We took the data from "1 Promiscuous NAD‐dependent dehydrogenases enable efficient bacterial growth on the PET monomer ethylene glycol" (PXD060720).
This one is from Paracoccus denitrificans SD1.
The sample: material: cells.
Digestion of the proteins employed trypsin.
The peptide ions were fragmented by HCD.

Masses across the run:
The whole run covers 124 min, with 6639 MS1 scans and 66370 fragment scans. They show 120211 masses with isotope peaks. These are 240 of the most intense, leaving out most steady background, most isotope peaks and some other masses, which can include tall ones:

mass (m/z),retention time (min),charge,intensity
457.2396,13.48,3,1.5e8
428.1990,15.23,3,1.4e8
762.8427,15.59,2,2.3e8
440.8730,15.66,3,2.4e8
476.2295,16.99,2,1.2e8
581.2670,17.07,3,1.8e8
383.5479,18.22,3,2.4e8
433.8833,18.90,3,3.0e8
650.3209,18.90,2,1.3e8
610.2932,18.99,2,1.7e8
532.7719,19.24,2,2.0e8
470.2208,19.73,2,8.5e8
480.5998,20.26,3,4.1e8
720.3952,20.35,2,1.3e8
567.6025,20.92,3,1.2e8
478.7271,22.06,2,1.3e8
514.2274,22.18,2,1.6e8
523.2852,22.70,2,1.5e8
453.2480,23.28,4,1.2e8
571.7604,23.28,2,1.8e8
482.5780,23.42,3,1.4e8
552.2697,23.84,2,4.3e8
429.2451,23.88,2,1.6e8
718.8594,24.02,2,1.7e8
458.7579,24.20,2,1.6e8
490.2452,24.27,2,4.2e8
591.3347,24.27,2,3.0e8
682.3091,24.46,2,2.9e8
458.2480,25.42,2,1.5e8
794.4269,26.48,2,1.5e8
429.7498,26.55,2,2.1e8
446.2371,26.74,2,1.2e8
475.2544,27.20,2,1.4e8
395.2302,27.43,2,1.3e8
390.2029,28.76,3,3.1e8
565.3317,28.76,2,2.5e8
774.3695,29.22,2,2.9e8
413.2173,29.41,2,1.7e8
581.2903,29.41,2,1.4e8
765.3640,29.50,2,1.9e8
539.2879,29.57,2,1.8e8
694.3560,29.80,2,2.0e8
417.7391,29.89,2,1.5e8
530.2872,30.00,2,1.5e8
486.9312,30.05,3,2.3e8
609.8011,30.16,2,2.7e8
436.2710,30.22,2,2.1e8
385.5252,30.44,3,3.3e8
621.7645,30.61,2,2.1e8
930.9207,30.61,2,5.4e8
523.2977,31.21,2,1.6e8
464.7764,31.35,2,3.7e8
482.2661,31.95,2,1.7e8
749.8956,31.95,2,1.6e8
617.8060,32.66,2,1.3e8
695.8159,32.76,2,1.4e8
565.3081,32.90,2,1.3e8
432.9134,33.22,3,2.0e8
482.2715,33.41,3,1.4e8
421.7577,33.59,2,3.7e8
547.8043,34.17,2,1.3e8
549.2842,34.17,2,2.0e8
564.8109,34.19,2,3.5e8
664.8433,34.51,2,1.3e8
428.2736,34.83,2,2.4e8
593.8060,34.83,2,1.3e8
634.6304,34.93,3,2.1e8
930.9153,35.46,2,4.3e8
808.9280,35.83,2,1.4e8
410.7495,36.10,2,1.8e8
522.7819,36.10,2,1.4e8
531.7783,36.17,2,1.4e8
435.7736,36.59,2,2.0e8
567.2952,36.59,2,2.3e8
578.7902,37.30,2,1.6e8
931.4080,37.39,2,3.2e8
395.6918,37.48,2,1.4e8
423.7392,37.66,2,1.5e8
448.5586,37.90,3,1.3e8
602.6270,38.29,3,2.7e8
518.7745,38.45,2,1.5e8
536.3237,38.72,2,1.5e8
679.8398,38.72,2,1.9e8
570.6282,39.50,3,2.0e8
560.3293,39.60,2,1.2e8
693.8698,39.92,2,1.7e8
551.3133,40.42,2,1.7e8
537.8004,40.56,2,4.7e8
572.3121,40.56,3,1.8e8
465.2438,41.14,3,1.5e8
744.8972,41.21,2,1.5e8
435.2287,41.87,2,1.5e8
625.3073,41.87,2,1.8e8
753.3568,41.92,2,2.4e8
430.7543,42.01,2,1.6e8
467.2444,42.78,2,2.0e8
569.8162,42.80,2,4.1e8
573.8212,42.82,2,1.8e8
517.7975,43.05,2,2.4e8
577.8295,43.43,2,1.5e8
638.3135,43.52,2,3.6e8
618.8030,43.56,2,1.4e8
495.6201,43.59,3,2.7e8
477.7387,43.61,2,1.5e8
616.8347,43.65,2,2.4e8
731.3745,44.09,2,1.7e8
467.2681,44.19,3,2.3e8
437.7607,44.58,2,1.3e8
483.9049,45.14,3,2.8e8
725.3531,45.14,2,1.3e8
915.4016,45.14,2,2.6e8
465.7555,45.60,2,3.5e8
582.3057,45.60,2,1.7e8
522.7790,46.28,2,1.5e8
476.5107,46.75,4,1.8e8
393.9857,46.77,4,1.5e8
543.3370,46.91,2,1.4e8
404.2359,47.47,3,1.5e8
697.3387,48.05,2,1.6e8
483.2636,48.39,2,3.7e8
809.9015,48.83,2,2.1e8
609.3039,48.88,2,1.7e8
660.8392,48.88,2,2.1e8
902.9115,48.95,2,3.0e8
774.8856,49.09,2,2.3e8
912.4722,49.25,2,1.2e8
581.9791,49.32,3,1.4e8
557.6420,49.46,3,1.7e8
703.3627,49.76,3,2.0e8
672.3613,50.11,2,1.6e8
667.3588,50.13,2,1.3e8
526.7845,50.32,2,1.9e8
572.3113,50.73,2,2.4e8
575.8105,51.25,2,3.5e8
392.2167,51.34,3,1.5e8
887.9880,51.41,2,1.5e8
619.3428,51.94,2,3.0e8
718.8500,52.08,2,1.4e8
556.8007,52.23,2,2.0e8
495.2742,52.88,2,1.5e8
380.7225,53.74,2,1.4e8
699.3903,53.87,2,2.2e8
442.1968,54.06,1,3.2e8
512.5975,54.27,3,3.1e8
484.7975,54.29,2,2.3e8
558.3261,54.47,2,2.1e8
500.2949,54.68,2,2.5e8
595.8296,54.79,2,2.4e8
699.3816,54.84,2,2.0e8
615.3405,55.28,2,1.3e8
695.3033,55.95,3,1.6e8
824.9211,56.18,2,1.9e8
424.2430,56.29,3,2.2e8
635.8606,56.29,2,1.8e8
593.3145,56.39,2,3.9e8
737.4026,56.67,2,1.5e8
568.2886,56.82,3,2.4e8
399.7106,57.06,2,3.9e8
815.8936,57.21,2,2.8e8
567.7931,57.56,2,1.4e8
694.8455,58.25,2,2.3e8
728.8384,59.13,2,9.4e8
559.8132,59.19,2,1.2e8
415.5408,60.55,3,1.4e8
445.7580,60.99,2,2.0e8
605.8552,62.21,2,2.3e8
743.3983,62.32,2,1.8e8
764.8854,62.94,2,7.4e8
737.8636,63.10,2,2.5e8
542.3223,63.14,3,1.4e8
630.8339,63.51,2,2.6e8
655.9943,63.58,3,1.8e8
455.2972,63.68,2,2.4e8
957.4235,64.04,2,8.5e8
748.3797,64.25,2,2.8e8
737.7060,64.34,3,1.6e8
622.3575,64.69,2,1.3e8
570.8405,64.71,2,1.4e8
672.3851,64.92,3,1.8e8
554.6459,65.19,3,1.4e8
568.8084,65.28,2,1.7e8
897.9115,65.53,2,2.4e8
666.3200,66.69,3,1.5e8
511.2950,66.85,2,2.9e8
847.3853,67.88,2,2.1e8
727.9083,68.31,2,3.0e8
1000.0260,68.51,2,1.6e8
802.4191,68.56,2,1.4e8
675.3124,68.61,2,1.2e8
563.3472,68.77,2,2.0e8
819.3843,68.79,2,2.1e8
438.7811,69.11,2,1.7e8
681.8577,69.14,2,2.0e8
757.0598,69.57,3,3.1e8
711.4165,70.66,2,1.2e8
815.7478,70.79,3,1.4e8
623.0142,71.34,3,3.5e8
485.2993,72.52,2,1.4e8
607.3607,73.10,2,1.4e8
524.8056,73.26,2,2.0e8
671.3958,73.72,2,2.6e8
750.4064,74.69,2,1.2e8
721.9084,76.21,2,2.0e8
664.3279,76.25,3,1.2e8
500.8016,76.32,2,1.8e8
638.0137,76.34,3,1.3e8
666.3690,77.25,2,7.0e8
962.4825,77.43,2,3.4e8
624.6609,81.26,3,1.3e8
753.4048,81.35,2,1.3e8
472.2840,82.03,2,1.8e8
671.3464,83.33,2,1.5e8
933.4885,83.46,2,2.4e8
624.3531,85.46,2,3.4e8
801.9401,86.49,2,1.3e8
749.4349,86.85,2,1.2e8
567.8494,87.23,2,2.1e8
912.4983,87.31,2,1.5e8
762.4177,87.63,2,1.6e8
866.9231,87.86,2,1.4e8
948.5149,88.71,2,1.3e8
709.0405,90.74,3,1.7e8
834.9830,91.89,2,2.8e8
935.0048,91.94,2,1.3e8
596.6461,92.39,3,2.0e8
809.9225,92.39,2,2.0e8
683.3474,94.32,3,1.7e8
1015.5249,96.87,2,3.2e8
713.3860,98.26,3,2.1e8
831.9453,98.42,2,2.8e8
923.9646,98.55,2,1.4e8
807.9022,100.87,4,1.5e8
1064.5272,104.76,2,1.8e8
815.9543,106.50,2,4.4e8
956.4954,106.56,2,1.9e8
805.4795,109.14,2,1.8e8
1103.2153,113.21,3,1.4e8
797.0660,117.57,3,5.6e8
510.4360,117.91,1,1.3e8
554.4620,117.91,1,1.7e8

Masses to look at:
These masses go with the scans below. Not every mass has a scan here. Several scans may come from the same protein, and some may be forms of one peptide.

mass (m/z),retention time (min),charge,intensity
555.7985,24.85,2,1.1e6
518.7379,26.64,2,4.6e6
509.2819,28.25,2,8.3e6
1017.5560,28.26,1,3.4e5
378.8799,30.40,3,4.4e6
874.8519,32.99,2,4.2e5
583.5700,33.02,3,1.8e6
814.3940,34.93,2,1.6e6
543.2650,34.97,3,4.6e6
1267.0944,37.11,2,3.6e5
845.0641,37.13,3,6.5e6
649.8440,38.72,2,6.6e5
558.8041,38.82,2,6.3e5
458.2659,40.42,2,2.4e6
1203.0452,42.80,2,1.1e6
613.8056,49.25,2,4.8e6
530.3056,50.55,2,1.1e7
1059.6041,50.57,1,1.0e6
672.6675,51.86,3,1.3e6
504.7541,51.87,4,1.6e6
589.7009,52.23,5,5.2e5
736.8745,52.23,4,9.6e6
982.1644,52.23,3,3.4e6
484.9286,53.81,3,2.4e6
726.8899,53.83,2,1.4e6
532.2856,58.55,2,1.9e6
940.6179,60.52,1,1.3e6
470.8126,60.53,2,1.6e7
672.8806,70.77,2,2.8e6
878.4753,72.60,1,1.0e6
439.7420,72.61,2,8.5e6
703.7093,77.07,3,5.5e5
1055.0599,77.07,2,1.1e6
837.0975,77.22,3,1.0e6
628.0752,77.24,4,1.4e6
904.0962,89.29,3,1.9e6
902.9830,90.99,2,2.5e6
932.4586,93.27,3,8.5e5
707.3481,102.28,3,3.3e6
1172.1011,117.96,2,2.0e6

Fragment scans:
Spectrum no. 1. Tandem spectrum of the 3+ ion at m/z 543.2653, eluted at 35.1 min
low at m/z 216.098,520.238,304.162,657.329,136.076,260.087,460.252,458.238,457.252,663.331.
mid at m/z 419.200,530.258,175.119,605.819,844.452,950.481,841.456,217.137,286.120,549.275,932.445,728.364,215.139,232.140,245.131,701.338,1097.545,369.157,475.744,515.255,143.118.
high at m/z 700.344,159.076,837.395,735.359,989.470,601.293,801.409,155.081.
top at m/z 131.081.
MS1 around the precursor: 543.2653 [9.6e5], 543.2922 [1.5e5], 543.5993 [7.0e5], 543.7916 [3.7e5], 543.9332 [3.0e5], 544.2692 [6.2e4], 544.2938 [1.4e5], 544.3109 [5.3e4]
Putative IDs:
#1 SAGSDIFIHGQGPEGR	firm
From: ErfK/YbiS/YcfS/YnhG family protein (Pden_4043, A1B9B5)
Fragment assignments:
  131.081 a2
  155.081 int GP
  159.076 b2
  175.119 y1
  216.098 b3
  232.140 y2
  260.087 int GSD
  419.200 y8++
  458.238 y4
  475.744 y9++
  515.255 y5
  549.275 y10++
  605.819 y11++
  663.331 y12++
  700.344 y7
  735.359 y14++
  837.395 y8
  950.481 y9
  1097.545 y10

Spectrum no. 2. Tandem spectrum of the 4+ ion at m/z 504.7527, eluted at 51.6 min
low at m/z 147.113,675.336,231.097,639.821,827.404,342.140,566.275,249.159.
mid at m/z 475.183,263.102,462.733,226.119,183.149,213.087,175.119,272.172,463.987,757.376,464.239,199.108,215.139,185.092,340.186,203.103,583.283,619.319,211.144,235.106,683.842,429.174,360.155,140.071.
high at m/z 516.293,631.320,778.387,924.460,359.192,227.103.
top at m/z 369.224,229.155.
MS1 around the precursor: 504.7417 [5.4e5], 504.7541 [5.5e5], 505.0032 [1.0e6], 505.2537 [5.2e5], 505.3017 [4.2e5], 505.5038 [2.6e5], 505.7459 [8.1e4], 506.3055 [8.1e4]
Putative IDs:
#1 YPEIFEANKPMLSHPDK	firm
From: Potassium binding protein Kbp (Pden_2004, A1B3K2)
Fragment assignments:
  147.113 y1
  359.192 y3
  462.733 y8++
  463.987 y16++++
  464.239 y16++++ isotope
  583.283 y5
  619.319 y11++
  683.842 y12++
  757.376 y13++
  827.404 y7
  924.460 y8

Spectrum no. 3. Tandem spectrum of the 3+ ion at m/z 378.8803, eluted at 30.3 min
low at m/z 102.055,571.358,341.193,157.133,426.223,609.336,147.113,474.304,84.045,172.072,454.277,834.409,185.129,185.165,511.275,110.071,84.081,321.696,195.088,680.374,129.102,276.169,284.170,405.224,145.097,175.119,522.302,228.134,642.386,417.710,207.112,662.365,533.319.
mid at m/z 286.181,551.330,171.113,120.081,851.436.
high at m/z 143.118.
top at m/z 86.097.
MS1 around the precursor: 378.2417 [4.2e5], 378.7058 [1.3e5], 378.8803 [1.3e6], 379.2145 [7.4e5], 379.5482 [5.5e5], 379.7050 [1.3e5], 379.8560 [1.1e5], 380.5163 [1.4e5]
Putative IDs:
#1 IGLGNEPLGHK	firm
From: ErfK/YbiS/YcfS/YnhG family protein (Pden_4043, A1B9B5)
Fragment assignments:
  84.045 imm E-H2O
  84.081 imm K-NH3
  86.097 imm L/I
  102.055 imm E
  110.071 imm H
  129.102 y1-H2O
  143.118 a2
  147.113 y1
  171.113 b2
  172.072 int GN
  195.088 int GH
  228.134 int GLG
  276.169 y5++
  284.170 y2
  341.193 y3
  405.224 int PLGH
  417.710 y8-NH3++
  426.223 y8++
  454.277 y4
  511.275 y10++
  551.330 y5
  662.365 y6-H2O
  680.374 y6
  834.409 y8-NH3
  851.436 y8

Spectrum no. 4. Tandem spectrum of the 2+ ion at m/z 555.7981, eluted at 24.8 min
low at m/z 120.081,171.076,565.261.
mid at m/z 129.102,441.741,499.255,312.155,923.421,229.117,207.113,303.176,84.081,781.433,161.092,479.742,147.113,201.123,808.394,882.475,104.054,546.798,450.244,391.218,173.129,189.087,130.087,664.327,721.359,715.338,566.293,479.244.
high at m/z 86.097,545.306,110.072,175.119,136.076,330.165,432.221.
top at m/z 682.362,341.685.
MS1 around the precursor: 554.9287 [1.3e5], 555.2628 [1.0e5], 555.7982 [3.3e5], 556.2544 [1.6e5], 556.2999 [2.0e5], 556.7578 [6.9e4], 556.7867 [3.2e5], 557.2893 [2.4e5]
Putative IDs:
#1 LDTVHIEGAR	firm
From: Glutamine-dependent NAD(+) synthetase (nadE, A1B0C1)
Fragment assignments:
  86.097 imm L/I
  110.072 imm H
  175.119 y1
  201.123 a2
  229.117 b2
  303.176 y3
  312.155 b3-H2O
  330.165 b3
  341.685 y6++
  391.218 y7++
  432.221 y4
  441.741 y8++
  499.255 y9++
  545.306 y5
  546.798 parent-H2O++
  566.293 b5
  682.362 y6
  781.433 y7
  882.475 y8

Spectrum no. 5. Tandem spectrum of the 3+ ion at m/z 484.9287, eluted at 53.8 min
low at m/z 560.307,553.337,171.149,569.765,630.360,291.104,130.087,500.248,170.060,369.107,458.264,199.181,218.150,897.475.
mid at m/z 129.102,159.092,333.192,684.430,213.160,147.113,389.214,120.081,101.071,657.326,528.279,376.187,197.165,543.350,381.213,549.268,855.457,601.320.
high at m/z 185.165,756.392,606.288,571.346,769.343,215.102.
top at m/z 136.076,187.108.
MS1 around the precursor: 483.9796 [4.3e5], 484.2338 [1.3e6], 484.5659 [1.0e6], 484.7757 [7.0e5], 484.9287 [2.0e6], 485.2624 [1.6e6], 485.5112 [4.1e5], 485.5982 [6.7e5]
Putative IDs:
#1 KVETLLYGSEWK	firm
From: Glutamine-dependent NAD(+) synthetase (nadE, A1B0C1)
Fragment assignments:
  129.102 y1-H2O
  130.087 y1-NH3
  136.076 imm Y
  147.113 y1
  159.092 imm W
  333.192 y2
  458.264 b4
  543.350 a5
  549.268 y4
  553.337 b5-H2O
  571.346 b5
  606.288 y5
  684.430 b6
  769.343 y6

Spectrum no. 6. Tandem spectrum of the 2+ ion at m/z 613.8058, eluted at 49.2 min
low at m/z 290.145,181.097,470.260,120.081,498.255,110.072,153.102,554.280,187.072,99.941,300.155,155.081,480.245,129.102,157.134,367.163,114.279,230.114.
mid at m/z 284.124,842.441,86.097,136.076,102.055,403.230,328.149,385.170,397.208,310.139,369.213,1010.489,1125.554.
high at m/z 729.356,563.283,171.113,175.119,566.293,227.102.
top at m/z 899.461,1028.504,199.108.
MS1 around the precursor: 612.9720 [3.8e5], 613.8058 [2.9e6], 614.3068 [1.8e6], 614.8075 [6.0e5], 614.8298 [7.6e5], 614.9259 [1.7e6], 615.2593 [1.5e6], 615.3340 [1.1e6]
Putative IDs:
#1 TPEGLYYIDR	firm
From: ErfK/YbiS/YcfS/YnhG family protein (Pden_4043, A1B9B5)
Fragment assignments:
  86.097 imm L/I
  102.055 imm E
  136.076 imm Y
  171.113 a2
  175.119 y1
  181.097 b2-H2O
  187.072 int EG
  199.108 b2
  227.102 int PE
  284.124 int PEG
  290.145 y2
  300.155 a3
  310.139 b3-H2O
  328.149 b3
  367.163 b4-H2O
  385.170 b4
  397.208 int PEGL
  403.230 y3
  470.260 a5
  480.245 b5-H2O
  498.255 b5
  554.280 y9-H2O++
  563.283 y9++
  566.293 y4
  729.356 y5
  842.441 y6
  899.461 y7
  1010.489 y8-H2O
  1028.504 y8
  1125.554 y9

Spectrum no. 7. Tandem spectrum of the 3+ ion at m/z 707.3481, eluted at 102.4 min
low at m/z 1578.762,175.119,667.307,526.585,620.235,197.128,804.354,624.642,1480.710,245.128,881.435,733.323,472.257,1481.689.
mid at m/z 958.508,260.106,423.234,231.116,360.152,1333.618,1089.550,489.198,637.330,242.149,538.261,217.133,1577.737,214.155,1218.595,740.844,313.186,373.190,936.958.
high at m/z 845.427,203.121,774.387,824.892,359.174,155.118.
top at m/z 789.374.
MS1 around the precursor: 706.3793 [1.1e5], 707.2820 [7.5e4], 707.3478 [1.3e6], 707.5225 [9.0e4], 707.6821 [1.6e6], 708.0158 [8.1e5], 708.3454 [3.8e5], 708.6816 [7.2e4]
Putative IDs:
#1 VMQLAPFDEMLAHVDFTR	firm
From: Glutamine-dependent NAD(+) synthetase (nadE, A1B0C1)
Fragment assignments:
  175.119 y1
  203.121 a2
  214.155 int QL-CO
  217.133 int PF-CO
  231.116 b2
  242.149 int QL
  245.128 int PF
  260.106 int MQ
  313.186 int QLA
  359.174 b3
  373.190 int MQL
  423.234 y3
  472.257 b4
  489.198 int PFDE
  538.261 y4
  620.235 int PFDEM
  637.330 y5
  667.307 y11++
  733.323 int PFDEML
  740.844 y12++
  774.387 y6
  789.374 y13++
  824.892 y14++
  845.427 y7
  881.435 y15++
  936.958 y16-NH3++
  958.508 y8
  1089.550 y9
  1218.595 y10
  1333.618 y11
  1577.737 y13

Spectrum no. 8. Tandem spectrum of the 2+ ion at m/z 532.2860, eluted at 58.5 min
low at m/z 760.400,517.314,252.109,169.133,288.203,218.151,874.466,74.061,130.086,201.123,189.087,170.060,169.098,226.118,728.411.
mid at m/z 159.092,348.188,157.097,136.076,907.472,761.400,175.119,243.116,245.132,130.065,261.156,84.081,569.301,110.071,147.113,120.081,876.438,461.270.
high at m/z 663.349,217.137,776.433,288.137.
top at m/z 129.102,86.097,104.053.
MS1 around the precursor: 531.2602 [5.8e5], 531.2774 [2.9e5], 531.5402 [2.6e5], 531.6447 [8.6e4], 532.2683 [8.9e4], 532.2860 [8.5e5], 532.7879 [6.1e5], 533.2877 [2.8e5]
Putative IDs:
#1 GVMLMALSNK	firm
From: Glutamine-dependent NAD(+) synthetase (nadE, A1B0C1)
Fragment assignments:
  84.081 imm K-NH3
  86.097 imm L/I
  104.053 imm M
  129.102 a2
  130.086 y1-NH3
  147.113 y1
  157.097 b2
  201.123 int LS
  217.137 int ML-CO
  245.132 int ML
  261.156 y2
  288.137 b3
  348.188 y3
  461.270 y4
  663.349 y6
  776.433 y7
  907.472 y8

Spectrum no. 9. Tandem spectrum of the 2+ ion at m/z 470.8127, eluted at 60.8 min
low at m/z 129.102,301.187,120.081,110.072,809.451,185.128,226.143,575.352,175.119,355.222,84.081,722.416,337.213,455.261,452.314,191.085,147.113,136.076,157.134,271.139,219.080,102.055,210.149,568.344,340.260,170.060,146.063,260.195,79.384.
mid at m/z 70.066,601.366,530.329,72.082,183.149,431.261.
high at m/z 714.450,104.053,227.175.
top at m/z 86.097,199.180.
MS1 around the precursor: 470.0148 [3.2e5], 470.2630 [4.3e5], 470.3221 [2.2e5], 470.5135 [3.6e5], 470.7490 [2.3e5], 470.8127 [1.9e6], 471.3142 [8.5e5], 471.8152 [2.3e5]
Putative IDs:
#1 LILAVGNIK	firm
From: Potassium binding protein Kbp (Pden_2004, A1B3K2)
Fragment assignments:
  72.082 imm V
  84.081 imm K-NH3
  86.097 imm L/I
  129.102 y1-H2O
  147.113 y1
  157.134 int LA-CO
  185.128 int LA
  199.180 a2
  227.175 b2
  260.195 y2
  271.139 int VGN
  301.187 y6++
  340.260 b3
  431.261 y4
  530.329 y5
  601.366 y6
  714.450 y7

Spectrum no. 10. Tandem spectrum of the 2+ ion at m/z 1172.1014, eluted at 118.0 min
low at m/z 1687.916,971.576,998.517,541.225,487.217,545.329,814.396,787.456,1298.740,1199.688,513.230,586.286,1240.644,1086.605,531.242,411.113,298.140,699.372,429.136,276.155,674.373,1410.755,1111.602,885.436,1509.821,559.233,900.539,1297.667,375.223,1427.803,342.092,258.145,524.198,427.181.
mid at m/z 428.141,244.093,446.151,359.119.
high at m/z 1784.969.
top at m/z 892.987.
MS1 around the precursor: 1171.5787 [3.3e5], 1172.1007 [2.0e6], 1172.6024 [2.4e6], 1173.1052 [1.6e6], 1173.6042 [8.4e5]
Putative IDs:
#1 DQDSLPPYEVLDAILEGLVEK	firm
From: Glutamine-dependent NAD(+) synthetase (nadE, A1B0C1)
Fragment assignments:
  244.093 b2
  258.145 y2-H2O
  276.155 y2
  342.092 b3-NH3
  359.119 b3
  375.223 y3
  428.141 b4-H2O
  446.151 b4
  487.217 int PPYE
  531.242 a5
  541.225 b5-H2O
  545.329 y5
  559.233 b5
  586.286 int PPYEV
  674.373 y6
  699.372 int PPYEVL
  787.456 y7
  892.987 y16++
  900.539 y8
  971.576 y9
  1086.605 y10
  1199.688 y11
  1427.803 y13
  1687.916 y15
  1784.969 y16

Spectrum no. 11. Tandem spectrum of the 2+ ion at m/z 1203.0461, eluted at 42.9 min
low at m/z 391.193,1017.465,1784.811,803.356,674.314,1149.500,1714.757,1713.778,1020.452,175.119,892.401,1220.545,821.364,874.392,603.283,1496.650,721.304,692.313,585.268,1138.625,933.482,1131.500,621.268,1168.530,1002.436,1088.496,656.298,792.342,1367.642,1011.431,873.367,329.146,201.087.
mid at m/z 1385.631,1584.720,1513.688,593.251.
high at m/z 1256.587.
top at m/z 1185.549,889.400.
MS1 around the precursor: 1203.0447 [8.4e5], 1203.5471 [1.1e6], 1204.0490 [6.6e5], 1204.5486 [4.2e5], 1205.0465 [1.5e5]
Putative IDs:
#1 SLFGSEAEAQEAPAQPAQSDTDR	firm
From: Potassium binding protein Kbp (Pden_2004, A1B3K2)
Fragment assignments:
  175.119 y1
  201.087 int EA
  329.146 int EAQ
  391.193 y3
  593.251 y5
  603.283 b6-H2O
  674.314 b7-H2O
  692.313 b7
  721.304 y6
  792.342 y7
  803.356 b8-H2O
  821.364 b8
  874.392 b9-H2O
  889.400 y8
  892.401 b9
  1002.436 b10-H2O
  1017.465 y9
  1020.452 b10
  1088.496 y10
  1131.500 b11-H2O
  1149.500 b11
  1168.530 y11-NH3
  1185.549 y11
  1220.545 b12
  1256.587 y12
  1367.642 y13-H2O
  1385.631 y13
  1496.650 y14-NH3
  1513.688 y14
  1584.720 y15
  1713.778 y16
  1784.811 y17

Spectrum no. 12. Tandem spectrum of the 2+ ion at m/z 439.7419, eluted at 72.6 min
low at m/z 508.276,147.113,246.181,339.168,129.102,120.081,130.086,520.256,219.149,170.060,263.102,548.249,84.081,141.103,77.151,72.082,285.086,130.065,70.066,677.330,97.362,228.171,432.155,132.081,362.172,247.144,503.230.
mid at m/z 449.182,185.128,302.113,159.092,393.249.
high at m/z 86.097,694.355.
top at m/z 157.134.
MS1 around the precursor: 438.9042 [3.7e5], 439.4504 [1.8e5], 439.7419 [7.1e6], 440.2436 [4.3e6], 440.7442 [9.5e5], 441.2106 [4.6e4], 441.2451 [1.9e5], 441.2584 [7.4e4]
Putative IDs:
#1 AIWDFVK	firm
From: Potassium binding protein Kbp (Pden_2004, A1B3K2)
Fragment assignments:
  72.082 imm V
  84.081 imm K-NH3
  86.097 imm L/I
  120.081 imm F
  129.102 y1-H2O
  130.086 y1-NH3
  147.113 y1
  157.134 a2
  159.092 imm W
  185.128 b2
  219.149 int FV-CO
  228.171 y2-H2O
  246.181 y2
  247.144 int FV
  263.102 int DF
  302.113 int WD
  339.168 y5-NH3++
  362.172 int DFV
  393.249 y3
  449.182 int WDF
  508.276 y4
  548.249 int WDFV
  677.330 y5-NH3
  694.355 y5

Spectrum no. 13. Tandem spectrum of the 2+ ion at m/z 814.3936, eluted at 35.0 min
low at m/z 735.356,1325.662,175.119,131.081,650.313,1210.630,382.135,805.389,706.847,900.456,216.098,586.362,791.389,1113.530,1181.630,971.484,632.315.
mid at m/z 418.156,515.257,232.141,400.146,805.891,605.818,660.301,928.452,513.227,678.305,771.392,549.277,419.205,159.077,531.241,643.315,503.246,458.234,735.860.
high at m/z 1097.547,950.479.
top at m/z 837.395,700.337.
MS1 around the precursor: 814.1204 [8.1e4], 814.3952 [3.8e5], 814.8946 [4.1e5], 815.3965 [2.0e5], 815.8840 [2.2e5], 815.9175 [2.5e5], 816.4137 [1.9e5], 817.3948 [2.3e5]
Same neutral mass as scan 1, in a different charge state and at about the same time. The peaks in common include scan 1's y7, y8, y8++, y9, y10, y10++, y11++ and y14++.
Putative IDs:
#1 SAGSDIFIHGQGPEGR	firm
From: ErfK/YbiS/YcfS/YnhG family protein (Pden_4043, A1B9B5)
Fragment assignments:
  131.081 a2
  159.077 b2
  175.119 y1
  216.098 b3
  232.141 y2
  400.146 b5-H2O
  418.156 b5
  419.205 y8++
  458.234 y4
  503.246 a6
  513.227 b6-H2O
  515.257 y5
  531.241 b6
  549.277 y10++
  605.818 y11++
  643.315 y6
  650.313 a7
  660.301 b7-H2O
  678.305 b7
  700.337 y7
  706.847 y13++
  735.356 y14++
  735.860 y14++ isotope
  791.389 b8
  805.389 parent-H2O++
  837.395 y8
  900.456 a9
  928.452 b9
  950.479 y9
  1097.547 y10
  1113.530 b11
  1210.630 y11
  1325.662 y12

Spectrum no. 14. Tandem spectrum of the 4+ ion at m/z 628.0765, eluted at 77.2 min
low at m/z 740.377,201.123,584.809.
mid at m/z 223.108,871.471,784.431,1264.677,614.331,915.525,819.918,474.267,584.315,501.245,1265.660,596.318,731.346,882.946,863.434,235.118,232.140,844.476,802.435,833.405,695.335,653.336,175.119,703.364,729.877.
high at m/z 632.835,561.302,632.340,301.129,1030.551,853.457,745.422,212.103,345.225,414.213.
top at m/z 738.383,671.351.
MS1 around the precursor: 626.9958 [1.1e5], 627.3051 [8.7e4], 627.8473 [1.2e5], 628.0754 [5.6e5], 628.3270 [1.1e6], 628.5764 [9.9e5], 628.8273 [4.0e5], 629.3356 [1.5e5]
Putative IDs:
#1 YHLSIGISYPNPHDAVLASELGR	firm
From: ErfK/YbiS/YcfS/YnhG family protein (Pden_4043, A1B9B5)
Fragment assignments:
  175.119 y1
  201.123 int LS
  212.103 int PN
  232.140 y2
  235.118 int PH
  301.129 b2
  345.225 y3
  414.213 b3
  474.267 y4
  501.245 b4
  561.302 y5
  584.315 y11++
  596.318 b5-H2O
  614.331 b5
  632.340 y6
  632.835 y12++
  653.336 b6-H2O
  671.351 b6
  729.877 y14-NH3++
  738.383 y14++
  740.377 b13++
  745.422 y7
  784.431 b7
  819.918 y15++
  833.405 b15++
  844.476 y8
  853.457 b8-H2O
  863.434 y16++
  871.471 b8
  882.946 b16++
  915.525 y9
  1030.551 y10
  1264.677 y12

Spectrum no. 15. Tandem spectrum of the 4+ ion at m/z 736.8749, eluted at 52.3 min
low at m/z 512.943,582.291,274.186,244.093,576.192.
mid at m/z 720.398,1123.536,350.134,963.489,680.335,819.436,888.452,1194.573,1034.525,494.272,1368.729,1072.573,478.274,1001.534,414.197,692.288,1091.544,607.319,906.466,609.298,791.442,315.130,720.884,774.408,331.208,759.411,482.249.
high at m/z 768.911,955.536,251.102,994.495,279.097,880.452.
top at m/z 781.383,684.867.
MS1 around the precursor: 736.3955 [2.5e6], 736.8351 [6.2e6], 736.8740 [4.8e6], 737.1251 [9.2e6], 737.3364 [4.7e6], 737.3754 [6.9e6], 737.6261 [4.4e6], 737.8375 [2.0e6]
Putative IDs:
#1 GIAHVELADGAGSETPAPSTQPVFHTVQK	good
From: Potassium binding protein Kbp (Pden_2004, A1B3K2)
Fragment assignments:
  244.093 int ADG
  315.130 int ADGA
  414.197 int PSTQ
  478.274 b5
  482.249 b10++
  512.943 y14+++
  582.291 int PAPSTQ
  607.319 b6
  684.867 y12++
  720.398 b7
  759.411 y6
  768.911 y14++
  791.442 b8
  819.436 y15++
  888.452 b9-H2O
  906.466 b9
  955.536 y8
  963.489 b10
  1034.525 b11
  1091.544 b12
  1368.729 y12

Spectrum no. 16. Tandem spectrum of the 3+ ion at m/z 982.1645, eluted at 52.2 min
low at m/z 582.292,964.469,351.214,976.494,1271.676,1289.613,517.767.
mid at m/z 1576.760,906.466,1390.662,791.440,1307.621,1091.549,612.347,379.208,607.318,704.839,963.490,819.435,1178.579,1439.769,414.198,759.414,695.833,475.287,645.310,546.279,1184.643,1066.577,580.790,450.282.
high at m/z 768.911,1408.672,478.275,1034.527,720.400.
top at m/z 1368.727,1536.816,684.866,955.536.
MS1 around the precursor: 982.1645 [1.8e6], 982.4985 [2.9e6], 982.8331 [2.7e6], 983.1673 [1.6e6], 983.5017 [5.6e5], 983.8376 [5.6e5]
The same neutral mass as scan 15, in a different charge state and at about the same time. The peaks in common include that scan's b11, b12, y6, y8, y12, y12++, y14++ and y15++.
Putative IDs:
#1 GIAHVELADGAGSETPAPSTQPVFHTVQK	firm
From: Potassium binding protein Kbp (Pden_2004, A1B3K2)
Fragment assignments:
  351.214 a4
  379.208 b4
  414.198 int PSTQ
  450.282 a5
  475.287 y4
  478.275 b5
  517.767 b11++
  546.279 b12++
  580.790 b13-H2O++
  582.292 int PAPSTQ
  607.318 b6
  612.347 y5
  645.310 b14-H2O++
  684.866 y12++
  695.833 b15-H2O++
  704.839 b15++
  720.400 b7
  759.414 y6
  768.911 y14++
  791.440 b8
  819.435 y15++
  906.466 b9
  955.536 y8
  963.490 b10
  976.494 parent-NH3+++
  1034.527 b11
  1066.577 y9-NH3
  1091.549 b12
  1178.579 b13
  1184.643 y10
  1271.676 y11
  1289.613 b14-H2O
  1307.621 b14
  1368.727 y12
  1390.662 b15-H2O
  1408.672 b15
  1439.769 y13
  1536.816 y14
  1576.760 b17

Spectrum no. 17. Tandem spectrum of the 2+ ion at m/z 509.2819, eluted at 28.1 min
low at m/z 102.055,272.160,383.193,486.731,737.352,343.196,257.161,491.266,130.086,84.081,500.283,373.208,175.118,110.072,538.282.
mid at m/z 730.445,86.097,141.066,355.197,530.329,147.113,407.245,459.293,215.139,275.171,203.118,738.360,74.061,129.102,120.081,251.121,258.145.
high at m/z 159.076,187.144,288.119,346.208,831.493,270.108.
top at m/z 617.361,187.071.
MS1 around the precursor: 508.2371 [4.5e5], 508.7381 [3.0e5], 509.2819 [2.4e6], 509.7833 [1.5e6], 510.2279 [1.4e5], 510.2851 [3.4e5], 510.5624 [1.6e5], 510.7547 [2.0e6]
Putative IDs:
#1 GETLSAIAQK	firm
From: Potassium binding protein Kbp (Pden_2004, A1B3K2)
Fragment assignments:
  74.061 imm T
  84.081 imm K-NH3
  86.097 imm L/I
  102.055 imm E
  129.102 y1-H2O
  130.086 y1-NH3
  147.113 y1
  159.076 a2
  187.071 b2
  187.144 int TL-CO
  215.139 int TL
  257.161 y2-H2O
  258.145 y2-NH3
  270.108 b3-H2O
  272.160 int LSA
  275.171 y2
  288.119 b3
  343.196 int SAIA
  346.208 y3
  373.208 int TLSA
  383.193 b4-H2O
  407.245 y8-H2O++
  459.293 y4
  530.329 y5
  617.361 y6
  730.445 y7
  831.493 y8

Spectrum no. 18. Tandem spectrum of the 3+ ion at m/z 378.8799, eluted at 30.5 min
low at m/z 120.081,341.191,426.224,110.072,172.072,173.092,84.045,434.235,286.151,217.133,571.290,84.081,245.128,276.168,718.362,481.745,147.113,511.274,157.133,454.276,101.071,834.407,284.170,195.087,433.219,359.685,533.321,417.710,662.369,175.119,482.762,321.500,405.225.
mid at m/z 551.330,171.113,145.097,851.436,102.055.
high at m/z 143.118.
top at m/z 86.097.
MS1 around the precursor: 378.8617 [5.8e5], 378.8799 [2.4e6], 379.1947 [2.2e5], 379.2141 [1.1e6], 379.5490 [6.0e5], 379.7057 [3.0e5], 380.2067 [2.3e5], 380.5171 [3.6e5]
The same precursor as scan 3 and at about the same time. The peaks in common include scan 3's y2, y3, y4, y5, y5++, y8, y8++ and y10++.
Putative IDs:
#1 IGLGNEPLGHK	firm
From: ErfK/YbiS/YcfS/YnhG family protein (Pden_4043, A1B9B5)
Fragment assignments:
  84.045 imm E-H2O
  84.081 imm K-NH3
  86.097 imm L/I
  102.055 imm E
  110.072 imm H
  143.118 a2
  147.113 y1
  171.113 b2
  172.072 int GN
  195.087 int GH
  276.168 y5++
  284.170 y2
  341.191 y3
  405.225 int PLGH
  417.710 y8-NH3++
  426.224 y8++
  454.276 y4
  482.762 y9++
  511.274 y10++
  551.330 y5
  834.407 y8-NH3
  851.436 y8

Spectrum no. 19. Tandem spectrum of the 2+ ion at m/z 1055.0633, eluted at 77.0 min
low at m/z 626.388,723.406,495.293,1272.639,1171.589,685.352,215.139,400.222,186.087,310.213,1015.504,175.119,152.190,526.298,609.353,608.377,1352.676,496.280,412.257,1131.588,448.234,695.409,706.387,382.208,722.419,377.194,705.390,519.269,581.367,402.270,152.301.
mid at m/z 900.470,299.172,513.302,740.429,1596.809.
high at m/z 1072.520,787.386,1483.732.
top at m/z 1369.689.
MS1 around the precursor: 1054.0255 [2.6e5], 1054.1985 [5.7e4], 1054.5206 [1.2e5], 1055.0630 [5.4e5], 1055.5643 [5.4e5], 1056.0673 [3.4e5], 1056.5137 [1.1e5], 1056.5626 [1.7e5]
Putative IDs:
#1 ITLGQLNPTVGDLPGNAAMAR	firm
From: Glutamine-dependent NAD(+) synthetase (nadE, A1B0C1)
Fragment assignments:
  175.119 y1
  186.087 int GQ
  215.139 b2
  299.172 int LGQ
  310.213 b3-H2O
  377.194 y3
  382.208 int LPGN
  400.222 int TLGQ
  412.257 int LGQL
  448.234 y4
  495.293 b5-H2O
  496.280 b5-NH3
  513.302 b5
  519.269 y5
  608.377 b6-H2O
  609.353 b6-NH3
  626.388 b6
  685.352 y14++
  722.419 b7-H2O
  723.406 b7-NH3
  740.429 b7
  787.386 y8
  900.470 y9
  1015.504 y10
  1072.520 y11
  1171.589 y12
  1272.639 y13
  1369.689 y14
  1483.732 y15
  1596.809 y16

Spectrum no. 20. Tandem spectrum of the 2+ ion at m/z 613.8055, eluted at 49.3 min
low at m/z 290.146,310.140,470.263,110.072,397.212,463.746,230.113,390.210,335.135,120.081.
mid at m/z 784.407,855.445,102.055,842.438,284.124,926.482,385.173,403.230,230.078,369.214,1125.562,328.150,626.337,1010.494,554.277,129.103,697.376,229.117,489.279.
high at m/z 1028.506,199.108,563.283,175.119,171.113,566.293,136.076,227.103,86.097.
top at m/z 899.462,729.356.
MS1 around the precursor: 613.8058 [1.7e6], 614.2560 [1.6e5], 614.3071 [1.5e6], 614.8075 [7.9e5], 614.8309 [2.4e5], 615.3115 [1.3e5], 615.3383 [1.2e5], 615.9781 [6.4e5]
The same precursor as scan 6 and at about the same time. Recurring here: scan 6's y3, y4, y5, y6, y7, y8, y9 and y9++.
Putative IDs:
#1 TPEGLYYIDR	firm
From: ErfK/YbiS/YcfS/YnhG family protein (Pden_4043, A1B9B5)
Fragment assignments:
  86.097 imm L/I
  102.055 imm E
  136.076 imm Y
  171.113 a2
  175.119 y1
  199.108 b2
  227.103 int PE
  229.117 int ID
  284.124 int PEG
  290.146 y2
  310.140 b3-H2O
  328.150 b3
  385.173 b4
  403.230 y3
  554.277 y9-H2O++
  563.283 y9++
  566.293 y4
  729.356 y5
  842.438 y6
  899.462 y7
  1010.494 y8-H2O
  1028.506 y8
  1125.562 y9

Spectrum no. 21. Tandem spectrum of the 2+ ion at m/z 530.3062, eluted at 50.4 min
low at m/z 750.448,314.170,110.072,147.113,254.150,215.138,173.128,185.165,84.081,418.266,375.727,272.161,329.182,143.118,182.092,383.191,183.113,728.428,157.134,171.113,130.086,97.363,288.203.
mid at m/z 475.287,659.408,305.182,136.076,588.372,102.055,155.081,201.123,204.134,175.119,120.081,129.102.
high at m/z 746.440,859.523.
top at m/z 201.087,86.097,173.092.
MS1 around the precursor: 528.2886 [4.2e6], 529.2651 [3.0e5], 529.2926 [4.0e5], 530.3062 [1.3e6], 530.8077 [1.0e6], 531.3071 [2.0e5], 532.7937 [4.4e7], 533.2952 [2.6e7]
Putative IDs:
#1 AELSALGLTGK	firm
From: Potassium binding protein Kbp (Pden_2004, A1B3K2)
Fragment assignments:
  84.081 imm K-NH3
  86.097 imm L/I
  102.055 imm E
  129.102 y1-H2O
  130.086 y1-NH3
  143.118 int LG-CO
  147.113 y1
  171.113 int LG
  173.092 a2
  173.128 int LS-CO
  183.113 int LS-H2O
  201.087 b2
  201.123 int LS
  204.134 y2
  215.138 int LT
  254.150 int LSA-H2O
  272.161 int LSA
  305.182 y3
  314.170 b3
  329.182 int SALG
  383.191 b4-H2O
  418.266 y4
  475.287 y5
  588.372 y6
  659.408 y7
  728.428 y8-H2O
  746.440 y8
  859.523 y9

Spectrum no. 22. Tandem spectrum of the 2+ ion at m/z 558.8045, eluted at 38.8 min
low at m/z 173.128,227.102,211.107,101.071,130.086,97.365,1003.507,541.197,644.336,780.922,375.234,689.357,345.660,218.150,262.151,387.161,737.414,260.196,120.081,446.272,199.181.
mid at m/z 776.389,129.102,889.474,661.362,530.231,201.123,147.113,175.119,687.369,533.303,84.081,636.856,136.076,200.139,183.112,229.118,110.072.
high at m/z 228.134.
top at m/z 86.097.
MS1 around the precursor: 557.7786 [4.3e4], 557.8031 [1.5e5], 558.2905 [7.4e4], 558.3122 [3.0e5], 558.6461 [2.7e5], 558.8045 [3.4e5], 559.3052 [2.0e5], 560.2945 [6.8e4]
Putative IDs:
#1 LNLDQSALSR	firm
From: Transcriptional regulator, LysR family (Pden_4355, A1BA75)
Fragment assignments:
  86.097 imm L/I
  101.071 imm Q
  173.128 int LS-CO
  175.119 y1
  183.112 int LS-H2O
  200.139 a2
  201.123 int LS
  211.107 b2-NH3
  228.134 b2
  229.118 int LD
  262.151 y2
  375.234 y3
  446.272 y4
  533.303 y5
  644.336 y6-NH3
  661.362 y6
  776.389 y7
  889.474 y8
  1003.507 y9

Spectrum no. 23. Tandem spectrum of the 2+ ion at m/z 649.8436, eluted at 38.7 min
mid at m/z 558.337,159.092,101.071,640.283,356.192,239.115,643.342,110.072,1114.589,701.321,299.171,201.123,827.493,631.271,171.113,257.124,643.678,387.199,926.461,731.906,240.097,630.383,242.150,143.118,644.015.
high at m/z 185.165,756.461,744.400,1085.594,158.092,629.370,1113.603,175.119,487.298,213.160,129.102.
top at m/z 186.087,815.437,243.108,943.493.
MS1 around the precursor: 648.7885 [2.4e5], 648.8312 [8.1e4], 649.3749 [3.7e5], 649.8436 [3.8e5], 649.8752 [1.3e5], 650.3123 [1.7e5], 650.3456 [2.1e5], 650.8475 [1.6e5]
Putative IDs:
#1 NAGLQADAAGALAR	firm
From: Amino acid/amide ABC transporter ATP-binding protein 1, HAAT family (Pden_0178, A1AYF0)
Fragment assignments:
  101.071 imm Q
  143.118 int GL-CO
  158.092 a2
  171.113 int GL
  175.119 y1
  186.087 b2
  242.150 int LQ
  243.108 b3
  299.171 int GLQ
  356.192 b4
  487.298 y5
  558.337 y6
  629.370 y7
  744.400 y8
  815.437 y9
  926.461 y10-NH3
  943.493 y10
  1113.603 y12

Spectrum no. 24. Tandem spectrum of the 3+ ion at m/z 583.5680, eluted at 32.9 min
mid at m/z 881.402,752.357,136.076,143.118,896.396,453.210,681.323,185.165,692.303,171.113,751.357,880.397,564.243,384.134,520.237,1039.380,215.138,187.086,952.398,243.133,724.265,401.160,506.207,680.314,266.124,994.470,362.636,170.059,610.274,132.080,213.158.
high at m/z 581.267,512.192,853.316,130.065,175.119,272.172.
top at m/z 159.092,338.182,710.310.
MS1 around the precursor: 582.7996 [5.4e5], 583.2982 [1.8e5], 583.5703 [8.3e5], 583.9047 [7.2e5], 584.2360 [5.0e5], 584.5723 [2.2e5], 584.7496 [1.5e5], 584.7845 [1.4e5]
Putative IDs:
#1 MDHQPDEWEQDYR	firm
From: Glutamine-dependent NAD(+) synthetase (nadE, A1B0C1)
Fragment assignments:
  136.076 imm Y
  159.092 imm W
  175.119 y1
  266.124 int HQ
  338.182 y2
  362.636 b6++
  384.134 b3
  453.210 y3
  512.192 b4
  564.243 y4-NH3
  581.267 y4
  692.303 y5-H2O
  710.310 y5
  724.265 b6
  853.316 b7
  896.396 y6
  1039.380 b8

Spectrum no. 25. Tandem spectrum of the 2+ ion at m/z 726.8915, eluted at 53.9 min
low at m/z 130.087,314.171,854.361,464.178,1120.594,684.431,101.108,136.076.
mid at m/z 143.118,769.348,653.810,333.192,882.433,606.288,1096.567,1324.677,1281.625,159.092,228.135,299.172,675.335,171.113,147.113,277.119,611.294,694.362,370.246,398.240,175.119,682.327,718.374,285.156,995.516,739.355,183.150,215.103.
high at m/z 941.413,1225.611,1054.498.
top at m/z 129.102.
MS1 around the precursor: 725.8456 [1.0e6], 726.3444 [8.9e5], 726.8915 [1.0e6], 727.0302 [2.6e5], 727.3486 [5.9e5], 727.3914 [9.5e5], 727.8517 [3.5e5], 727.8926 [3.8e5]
The same neutral mass as scan 5, in a different charge state and at about the same time. Recurring here: that scan's b6, y1, y2, y5 and y6.
Putative IDs:
#1 KVETLLYGSEWK	firm
From: Glutamine-dependent NAD(+) synthetase (nadE, A1B0C1)
Fragment assignments:
  101.108 a1
  129.102 y1-H2O
  130.087 y1-NH3
  136.076 imm Y
  147.113 y1
  159.092 imm W
  333.192 y2
  606.288 y5
  684.431 b6
  718.374 parent-NH3++
  769.348 y6
  882.433 y7
  995.516 y8
  1096.567 y9
  1120.594 b10
  1225.611 y10
  1324.677 y11

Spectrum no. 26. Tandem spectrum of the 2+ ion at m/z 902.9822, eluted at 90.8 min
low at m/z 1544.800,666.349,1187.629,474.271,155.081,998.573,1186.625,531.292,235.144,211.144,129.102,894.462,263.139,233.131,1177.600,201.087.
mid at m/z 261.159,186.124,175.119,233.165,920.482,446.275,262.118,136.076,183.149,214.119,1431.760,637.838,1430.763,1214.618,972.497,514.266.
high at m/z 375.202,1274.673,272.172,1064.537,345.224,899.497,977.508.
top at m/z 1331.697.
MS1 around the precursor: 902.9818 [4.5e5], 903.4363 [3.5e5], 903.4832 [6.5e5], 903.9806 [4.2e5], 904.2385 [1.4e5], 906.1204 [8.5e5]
Putative IDs:
#1 LFNVGPISGPYSLDGLR	firm
From: Glutamine-dependent NAD(+) synthetase (nadE, A1B0C1)
Fragment assignments:
  136.076 imm Y
  155.081 int GP
  175.119 y1
  183.149 int PI-CO
  186.124 int NV-CO
  211.144 int PI
  214.119 int NV
  233.165 a2
  261.159 b2
  262.118 int FN
  345.224 y3
  375.202 b3
  446.275 a4
  474.271 b4
  514.266 b5-NH3
  531.292 b5
  637.838 y12++
  666.349 y13++
  894.462 parent-NH3++
  920.482 y8
  977.508 y9
  1064.537 y10
  1214.618 b12-H2O
  1274.673 y12
  1331.697 y13
  1430.763 y14
  1431.760 y14 isotope
  1544.800 y15

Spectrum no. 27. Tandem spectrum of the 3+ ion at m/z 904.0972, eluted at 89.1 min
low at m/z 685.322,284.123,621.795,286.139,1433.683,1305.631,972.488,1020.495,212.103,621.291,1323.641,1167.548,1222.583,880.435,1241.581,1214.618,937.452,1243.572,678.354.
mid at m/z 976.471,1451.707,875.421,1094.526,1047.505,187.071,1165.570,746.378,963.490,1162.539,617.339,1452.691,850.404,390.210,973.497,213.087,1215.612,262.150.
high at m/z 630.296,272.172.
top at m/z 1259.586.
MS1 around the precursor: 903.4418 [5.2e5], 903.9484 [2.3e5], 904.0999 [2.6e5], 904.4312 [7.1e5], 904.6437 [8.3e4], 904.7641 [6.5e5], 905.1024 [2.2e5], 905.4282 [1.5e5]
Putative IDs:
#1 DAVGDALAHLMAGTQPDATEENIQSR	firm
From: Glutamine-dependent NAD(+) synthetase (nadE, A1B0C1)
Fragment assignments:
  187.071 b2
  213.087 int PD
  262.150 y2
  284.123 int PDA
  286.139 b3
  390.210 y3
  617.339 y5
  621.291 y11-H2O++
  621.795 y11-H2O++ isotope
  630.296 y11++
  685.322 y12-H2O++
  746.378 y6
  850.404 b9
  875.421 y7
  963.490 b10
  976.471 y8
  1047.505 y9
  1094.526 b11
  1162.539 y10
  1165.570 b12
  1222.583 b13
  1241.581 y11-H2O
  1259.586 y11
  1305.631 b14-H2O
  1323.641 b14
  1433.683 b15-H2O
  1451.707 b15

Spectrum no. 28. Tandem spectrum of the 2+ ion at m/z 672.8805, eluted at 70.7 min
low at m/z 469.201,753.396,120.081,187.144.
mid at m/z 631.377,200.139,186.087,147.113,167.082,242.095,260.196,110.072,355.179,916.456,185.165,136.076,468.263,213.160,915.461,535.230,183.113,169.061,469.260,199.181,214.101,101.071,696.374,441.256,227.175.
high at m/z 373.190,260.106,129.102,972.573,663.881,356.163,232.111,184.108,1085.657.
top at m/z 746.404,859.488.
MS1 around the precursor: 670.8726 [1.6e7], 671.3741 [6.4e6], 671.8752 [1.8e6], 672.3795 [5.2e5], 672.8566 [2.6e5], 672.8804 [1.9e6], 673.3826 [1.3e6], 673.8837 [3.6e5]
Putative IDs:
#1 QMLLLN[+0.9840]GNTVLK	firm
From: ErfK/YbiS/YcfS/YnhG family protein (Pden_4043, A1B9B5)
Fragment assignments:
  101.071 a1
  129.102 y1-H2O
  147.113 y1
  185.165 int VL-CO
  199.181 int LL-CO
  213.160 int VL
  227.175 int LL
  232.111 a2
  242.095 b2-H2O
  260.106 b2
  260.196 y2
  355.179 b3-H2O
  356.163 b3-NH3
  373.190 b3
  468.263 b4-H2O
  631.377 y6
  663.881 parent-H2O++
  696.374 b6-H2O
  746.404 y7
  753.396 b7-H2O
  859.488 y8
  972.573 y9
  1085.657 y10

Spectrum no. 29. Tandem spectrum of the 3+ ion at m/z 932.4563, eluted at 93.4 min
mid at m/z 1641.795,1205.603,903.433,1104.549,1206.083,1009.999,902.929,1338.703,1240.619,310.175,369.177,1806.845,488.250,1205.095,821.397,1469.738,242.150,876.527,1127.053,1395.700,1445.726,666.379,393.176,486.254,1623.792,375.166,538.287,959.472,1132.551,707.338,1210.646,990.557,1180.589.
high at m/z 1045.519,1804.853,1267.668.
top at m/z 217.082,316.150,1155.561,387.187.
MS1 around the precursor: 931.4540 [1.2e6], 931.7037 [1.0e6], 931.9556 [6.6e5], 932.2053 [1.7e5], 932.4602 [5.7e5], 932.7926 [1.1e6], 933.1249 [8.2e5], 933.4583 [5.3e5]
Putative IDs:
#1 SEVAVGYATIYGDMAGGYNPIKDLYK	firm
From: Glutamine-dependent NAD(+) synthetase (nadE, A1B0C1)
Fragment assignments:
  217.082 b2
  310.175 y2
  316.150 b3
  369.177 b4-H2O
  375.166 int YNP
  387.187 b4
  393.176 int GYAT
  486.254 b5
  488.250 int YNPI
  538.287 y4
  666.379 y5
  821.397 y15++
  876.527 y7
  902.929 y16++
  903.433 y16++ isotope
  959.472 y17++
  990.557 y8
  1009.999 y18++
  1045.519 y19++
  1127.053 y20++
  1155.561 y21++
  1205.095 y22++
  1205.603 y22++ isotope
  1210.646 y10
  1240.619 y23++
  1267.668 y11
  1338.703 y12
  1469.738 y13
  1623.792 y15-H2O
  1641.795 y15
  1804.853 y16

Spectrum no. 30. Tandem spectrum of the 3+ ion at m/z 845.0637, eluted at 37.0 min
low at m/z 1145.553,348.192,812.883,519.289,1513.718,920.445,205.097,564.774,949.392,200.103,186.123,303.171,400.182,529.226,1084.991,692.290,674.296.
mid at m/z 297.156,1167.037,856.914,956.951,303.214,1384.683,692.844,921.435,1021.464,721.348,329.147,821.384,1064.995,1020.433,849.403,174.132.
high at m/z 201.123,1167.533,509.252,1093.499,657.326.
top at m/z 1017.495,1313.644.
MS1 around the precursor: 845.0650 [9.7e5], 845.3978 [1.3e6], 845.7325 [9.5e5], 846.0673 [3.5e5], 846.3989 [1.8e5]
Relative to scan 11, the neutral mass is about 128.09 Da heavier. Moved by the same mass: scan 11's y1 to 303.214 (y2 here), y3 to 519.289 (y4 here), y5 to 721.348 (y6 here), y6 to 849.403 (y7 here), y7 to 920.445 (y8 here).
Putative IDs:
#1 SLFGSEAEAQEAPAQPAQSDTDRK	firm
From: Potassium binding protein Kbp (Pden_2004, A1B3K2)
Fragment assignments:
  200.103 int AQ
  201.123 b2
  205.097 int FG
  297.156 int PAQ
  303.214 y2
  329.147 int EAQ
  348.192 b3
  400.182 int AEAQ
  509.252 y9++
  519.289 y4
  657.326 y12++
  692.844 y13++
  721.348 y6
  812.883 y15-NH3++
  849.403 y7
  856.914 y16++
  920.445 y8
  921.435 y17++
  956.951 y18++
  1017.495 y9
  1064.995 y20++
  1084.991 y21-NH3++
  1093.499 y21++
  1145.553 y10
  1167.037 y22++
  1167.533 y22++ isotope
  1313.644 y12
  1384.683 y13
  1513.718 y14

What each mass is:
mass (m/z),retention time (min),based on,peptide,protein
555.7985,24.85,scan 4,LDTVHIEGAR,nadE
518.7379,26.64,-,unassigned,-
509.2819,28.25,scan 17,GETLSAIAQK,Potassium binding protein Kbp (A1B3K2)
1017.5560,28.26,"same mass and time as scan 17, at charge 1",GETLSAIAQK,Potassium binding protein Kbp (A1B3K2)
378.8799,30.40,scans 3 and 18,IGLGNEPLGHK,ErfK/YbiS/YcfS/YnhG family protein (A1B9B5)
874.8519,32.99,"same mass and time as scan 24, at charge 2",MDHQPDEWEQDYR,nadE
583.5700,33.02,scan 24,MDHQPDEWEQDYR,nadE
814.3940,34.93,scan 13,SAGSDIFIHGQGPEGR,ErfK/YbiS/YcfS/YnhG family protein (A1B9B5)
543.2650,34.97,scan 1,SAGSDIFIHGQGPEGR,ErfK/YbiS/YcfS/YnhG family protein (A1B9B5)
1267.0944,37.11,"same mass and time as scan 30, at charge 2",SLFGSEAEAQEAPAQPAQSDTDRK,Potassium binding protein Kbp (A1B3K2)
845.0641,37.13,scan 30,SLFGSEAEAQEAPAQPAQSDTDRK,Potassium binding protein Kbp (A1B3K2)
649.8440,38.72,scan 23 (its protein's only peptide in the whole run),NAGLQADAAGALAR,"Amino acid/amide ABC transporter ATP-binding protein 1, HAAT family (A1AYF0) (rests on one peptide)"
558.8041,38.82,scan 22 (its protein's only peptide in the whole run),LNLDQSALSR,"Transcriptional regulator, LysR family (A1BA75) (rests on one peptide)"
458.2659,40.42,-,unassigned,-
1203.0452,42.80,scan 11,SLFGSEAEAQEAPAQPAQSDTDR,Potassium binding protein Kbp (A1B3K2)
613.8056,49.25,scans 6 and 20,TPEGLYYIDR,ErfK/YbiS/YcfS/YnhG family protein (A1B9B5)
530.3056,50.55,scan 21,AELSALGLTGK,Potassium binding protein Kbp (A1B3K2)
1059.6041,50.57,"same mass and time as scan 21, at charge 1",AELSALGLTGK,Potassium binding protein Kbp (A1B3K2)
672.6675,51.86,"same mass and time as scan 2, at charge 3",YPEIFEANKPMLSHPDK,Potassium binding protein Kbp (A1B3K2)
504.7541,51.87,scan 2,YPEIFEANKPMLSHPDK,Potassium binding protein Kbp (A1B3K2)
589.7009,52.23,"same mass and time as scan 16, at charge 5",GIAHVELADGAGSETPAPSTQPVFHTVQK,Potassium binding protein Kbp (A1B3K2)
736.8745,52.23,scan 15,GIAHVELADGAGSETPAPSTQPVFHTVQK,Potassium binding protein Kbp (A1B3K2)
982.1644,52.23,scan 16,GIAHVELADGAGSETPAPSTQPVFHTVQK,Potassium binding protein Kbp (A1B3K2)
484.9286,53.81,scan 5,KVETLLYGSEWK,nadE
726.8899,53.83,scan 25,KVETLLYGSEWK,nadE
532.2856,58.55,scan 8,GVMLMALSNK,nadE
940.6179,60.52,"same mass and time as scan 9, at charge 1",LILAVGNIK,Potassium binding protein Kbp (A1B3K2)
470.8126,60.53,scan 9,LILAVGNIK,Potassium binding protein Kbp (A1B3K2)
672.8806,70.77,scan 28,QMLLLN[+0.9840]GNTVLK,ErfK/YbiS/YcfS/YnhG family protein (A1B9B5)
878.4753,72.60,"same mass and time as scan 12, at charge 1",AIWDFVK,Potassium binding protein Kbp (A1B3K2)
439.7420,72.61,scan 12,AIWDFVK,Potassium binding protein Kbp (A1B3K2)
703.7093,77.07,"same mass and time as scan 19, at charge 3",ITLGQLNPTVGDLPGNAAMAR,nadE
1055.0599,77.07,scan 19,ITLGQLNPTVGDLPGNAAMAR,nadE
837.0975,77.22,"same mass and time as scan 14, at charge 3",YHLSIGISYPNPHDAVLASELGR,ErfK/YbiS/YcfS/YnhG family protein (A1B9B5)
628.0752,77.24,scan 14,YHLSIGISYPNPHDAVLASELGR,ErfK/YbiS/YcfS/YnhG family protein (A1B9B5)
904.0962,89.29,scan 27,DAVGDALAHLMAGTQPDATEENIQSR,nadE
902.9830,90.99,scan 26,LFNVGPISGPYSLDGLR,nadE
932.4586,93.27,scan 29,SEVAVGYATIYGDMAGGYNPIKDLYK,nadE
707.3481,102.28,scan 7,VMQLAPFDEMLAHVDFTR,nadE
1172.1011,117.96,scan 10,DQDSLPPYEVLDAILEGLVEK,nadE

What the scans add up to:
- Scans 1, 3, 6, 13, 14, 18, 20 and 28: 5 peptides of ErfK/YbiS/YcfS/YnhG family protein (Pden_4043, A1B9B5). These scans cover residues 44-55, 59-69, 77-86 and 93-131 of its 169 residues.
- Scans 2, 9, 11, 12, 15, 16, 17, 21 and 30: 8 peptides of Potassium binding protein Kbp (Pden_2004, A1B3K2). These scans cover residues 2-8, 13-36, 42-52, 78-125 and 133-149 of its 161 residues.
- Scans 4, 5, 7, 8, 10, 19, 24, 25, 26, 27 and 29: 10 peptides of Glutamine-dependent NAD(+) synthetase (nadE, A1B0C1). These scans cover residues 7-27, 127-143, 232-249, 261-273, 346-381, 384-393, 405-430, 475-495 and 514-525 of its 556 residues.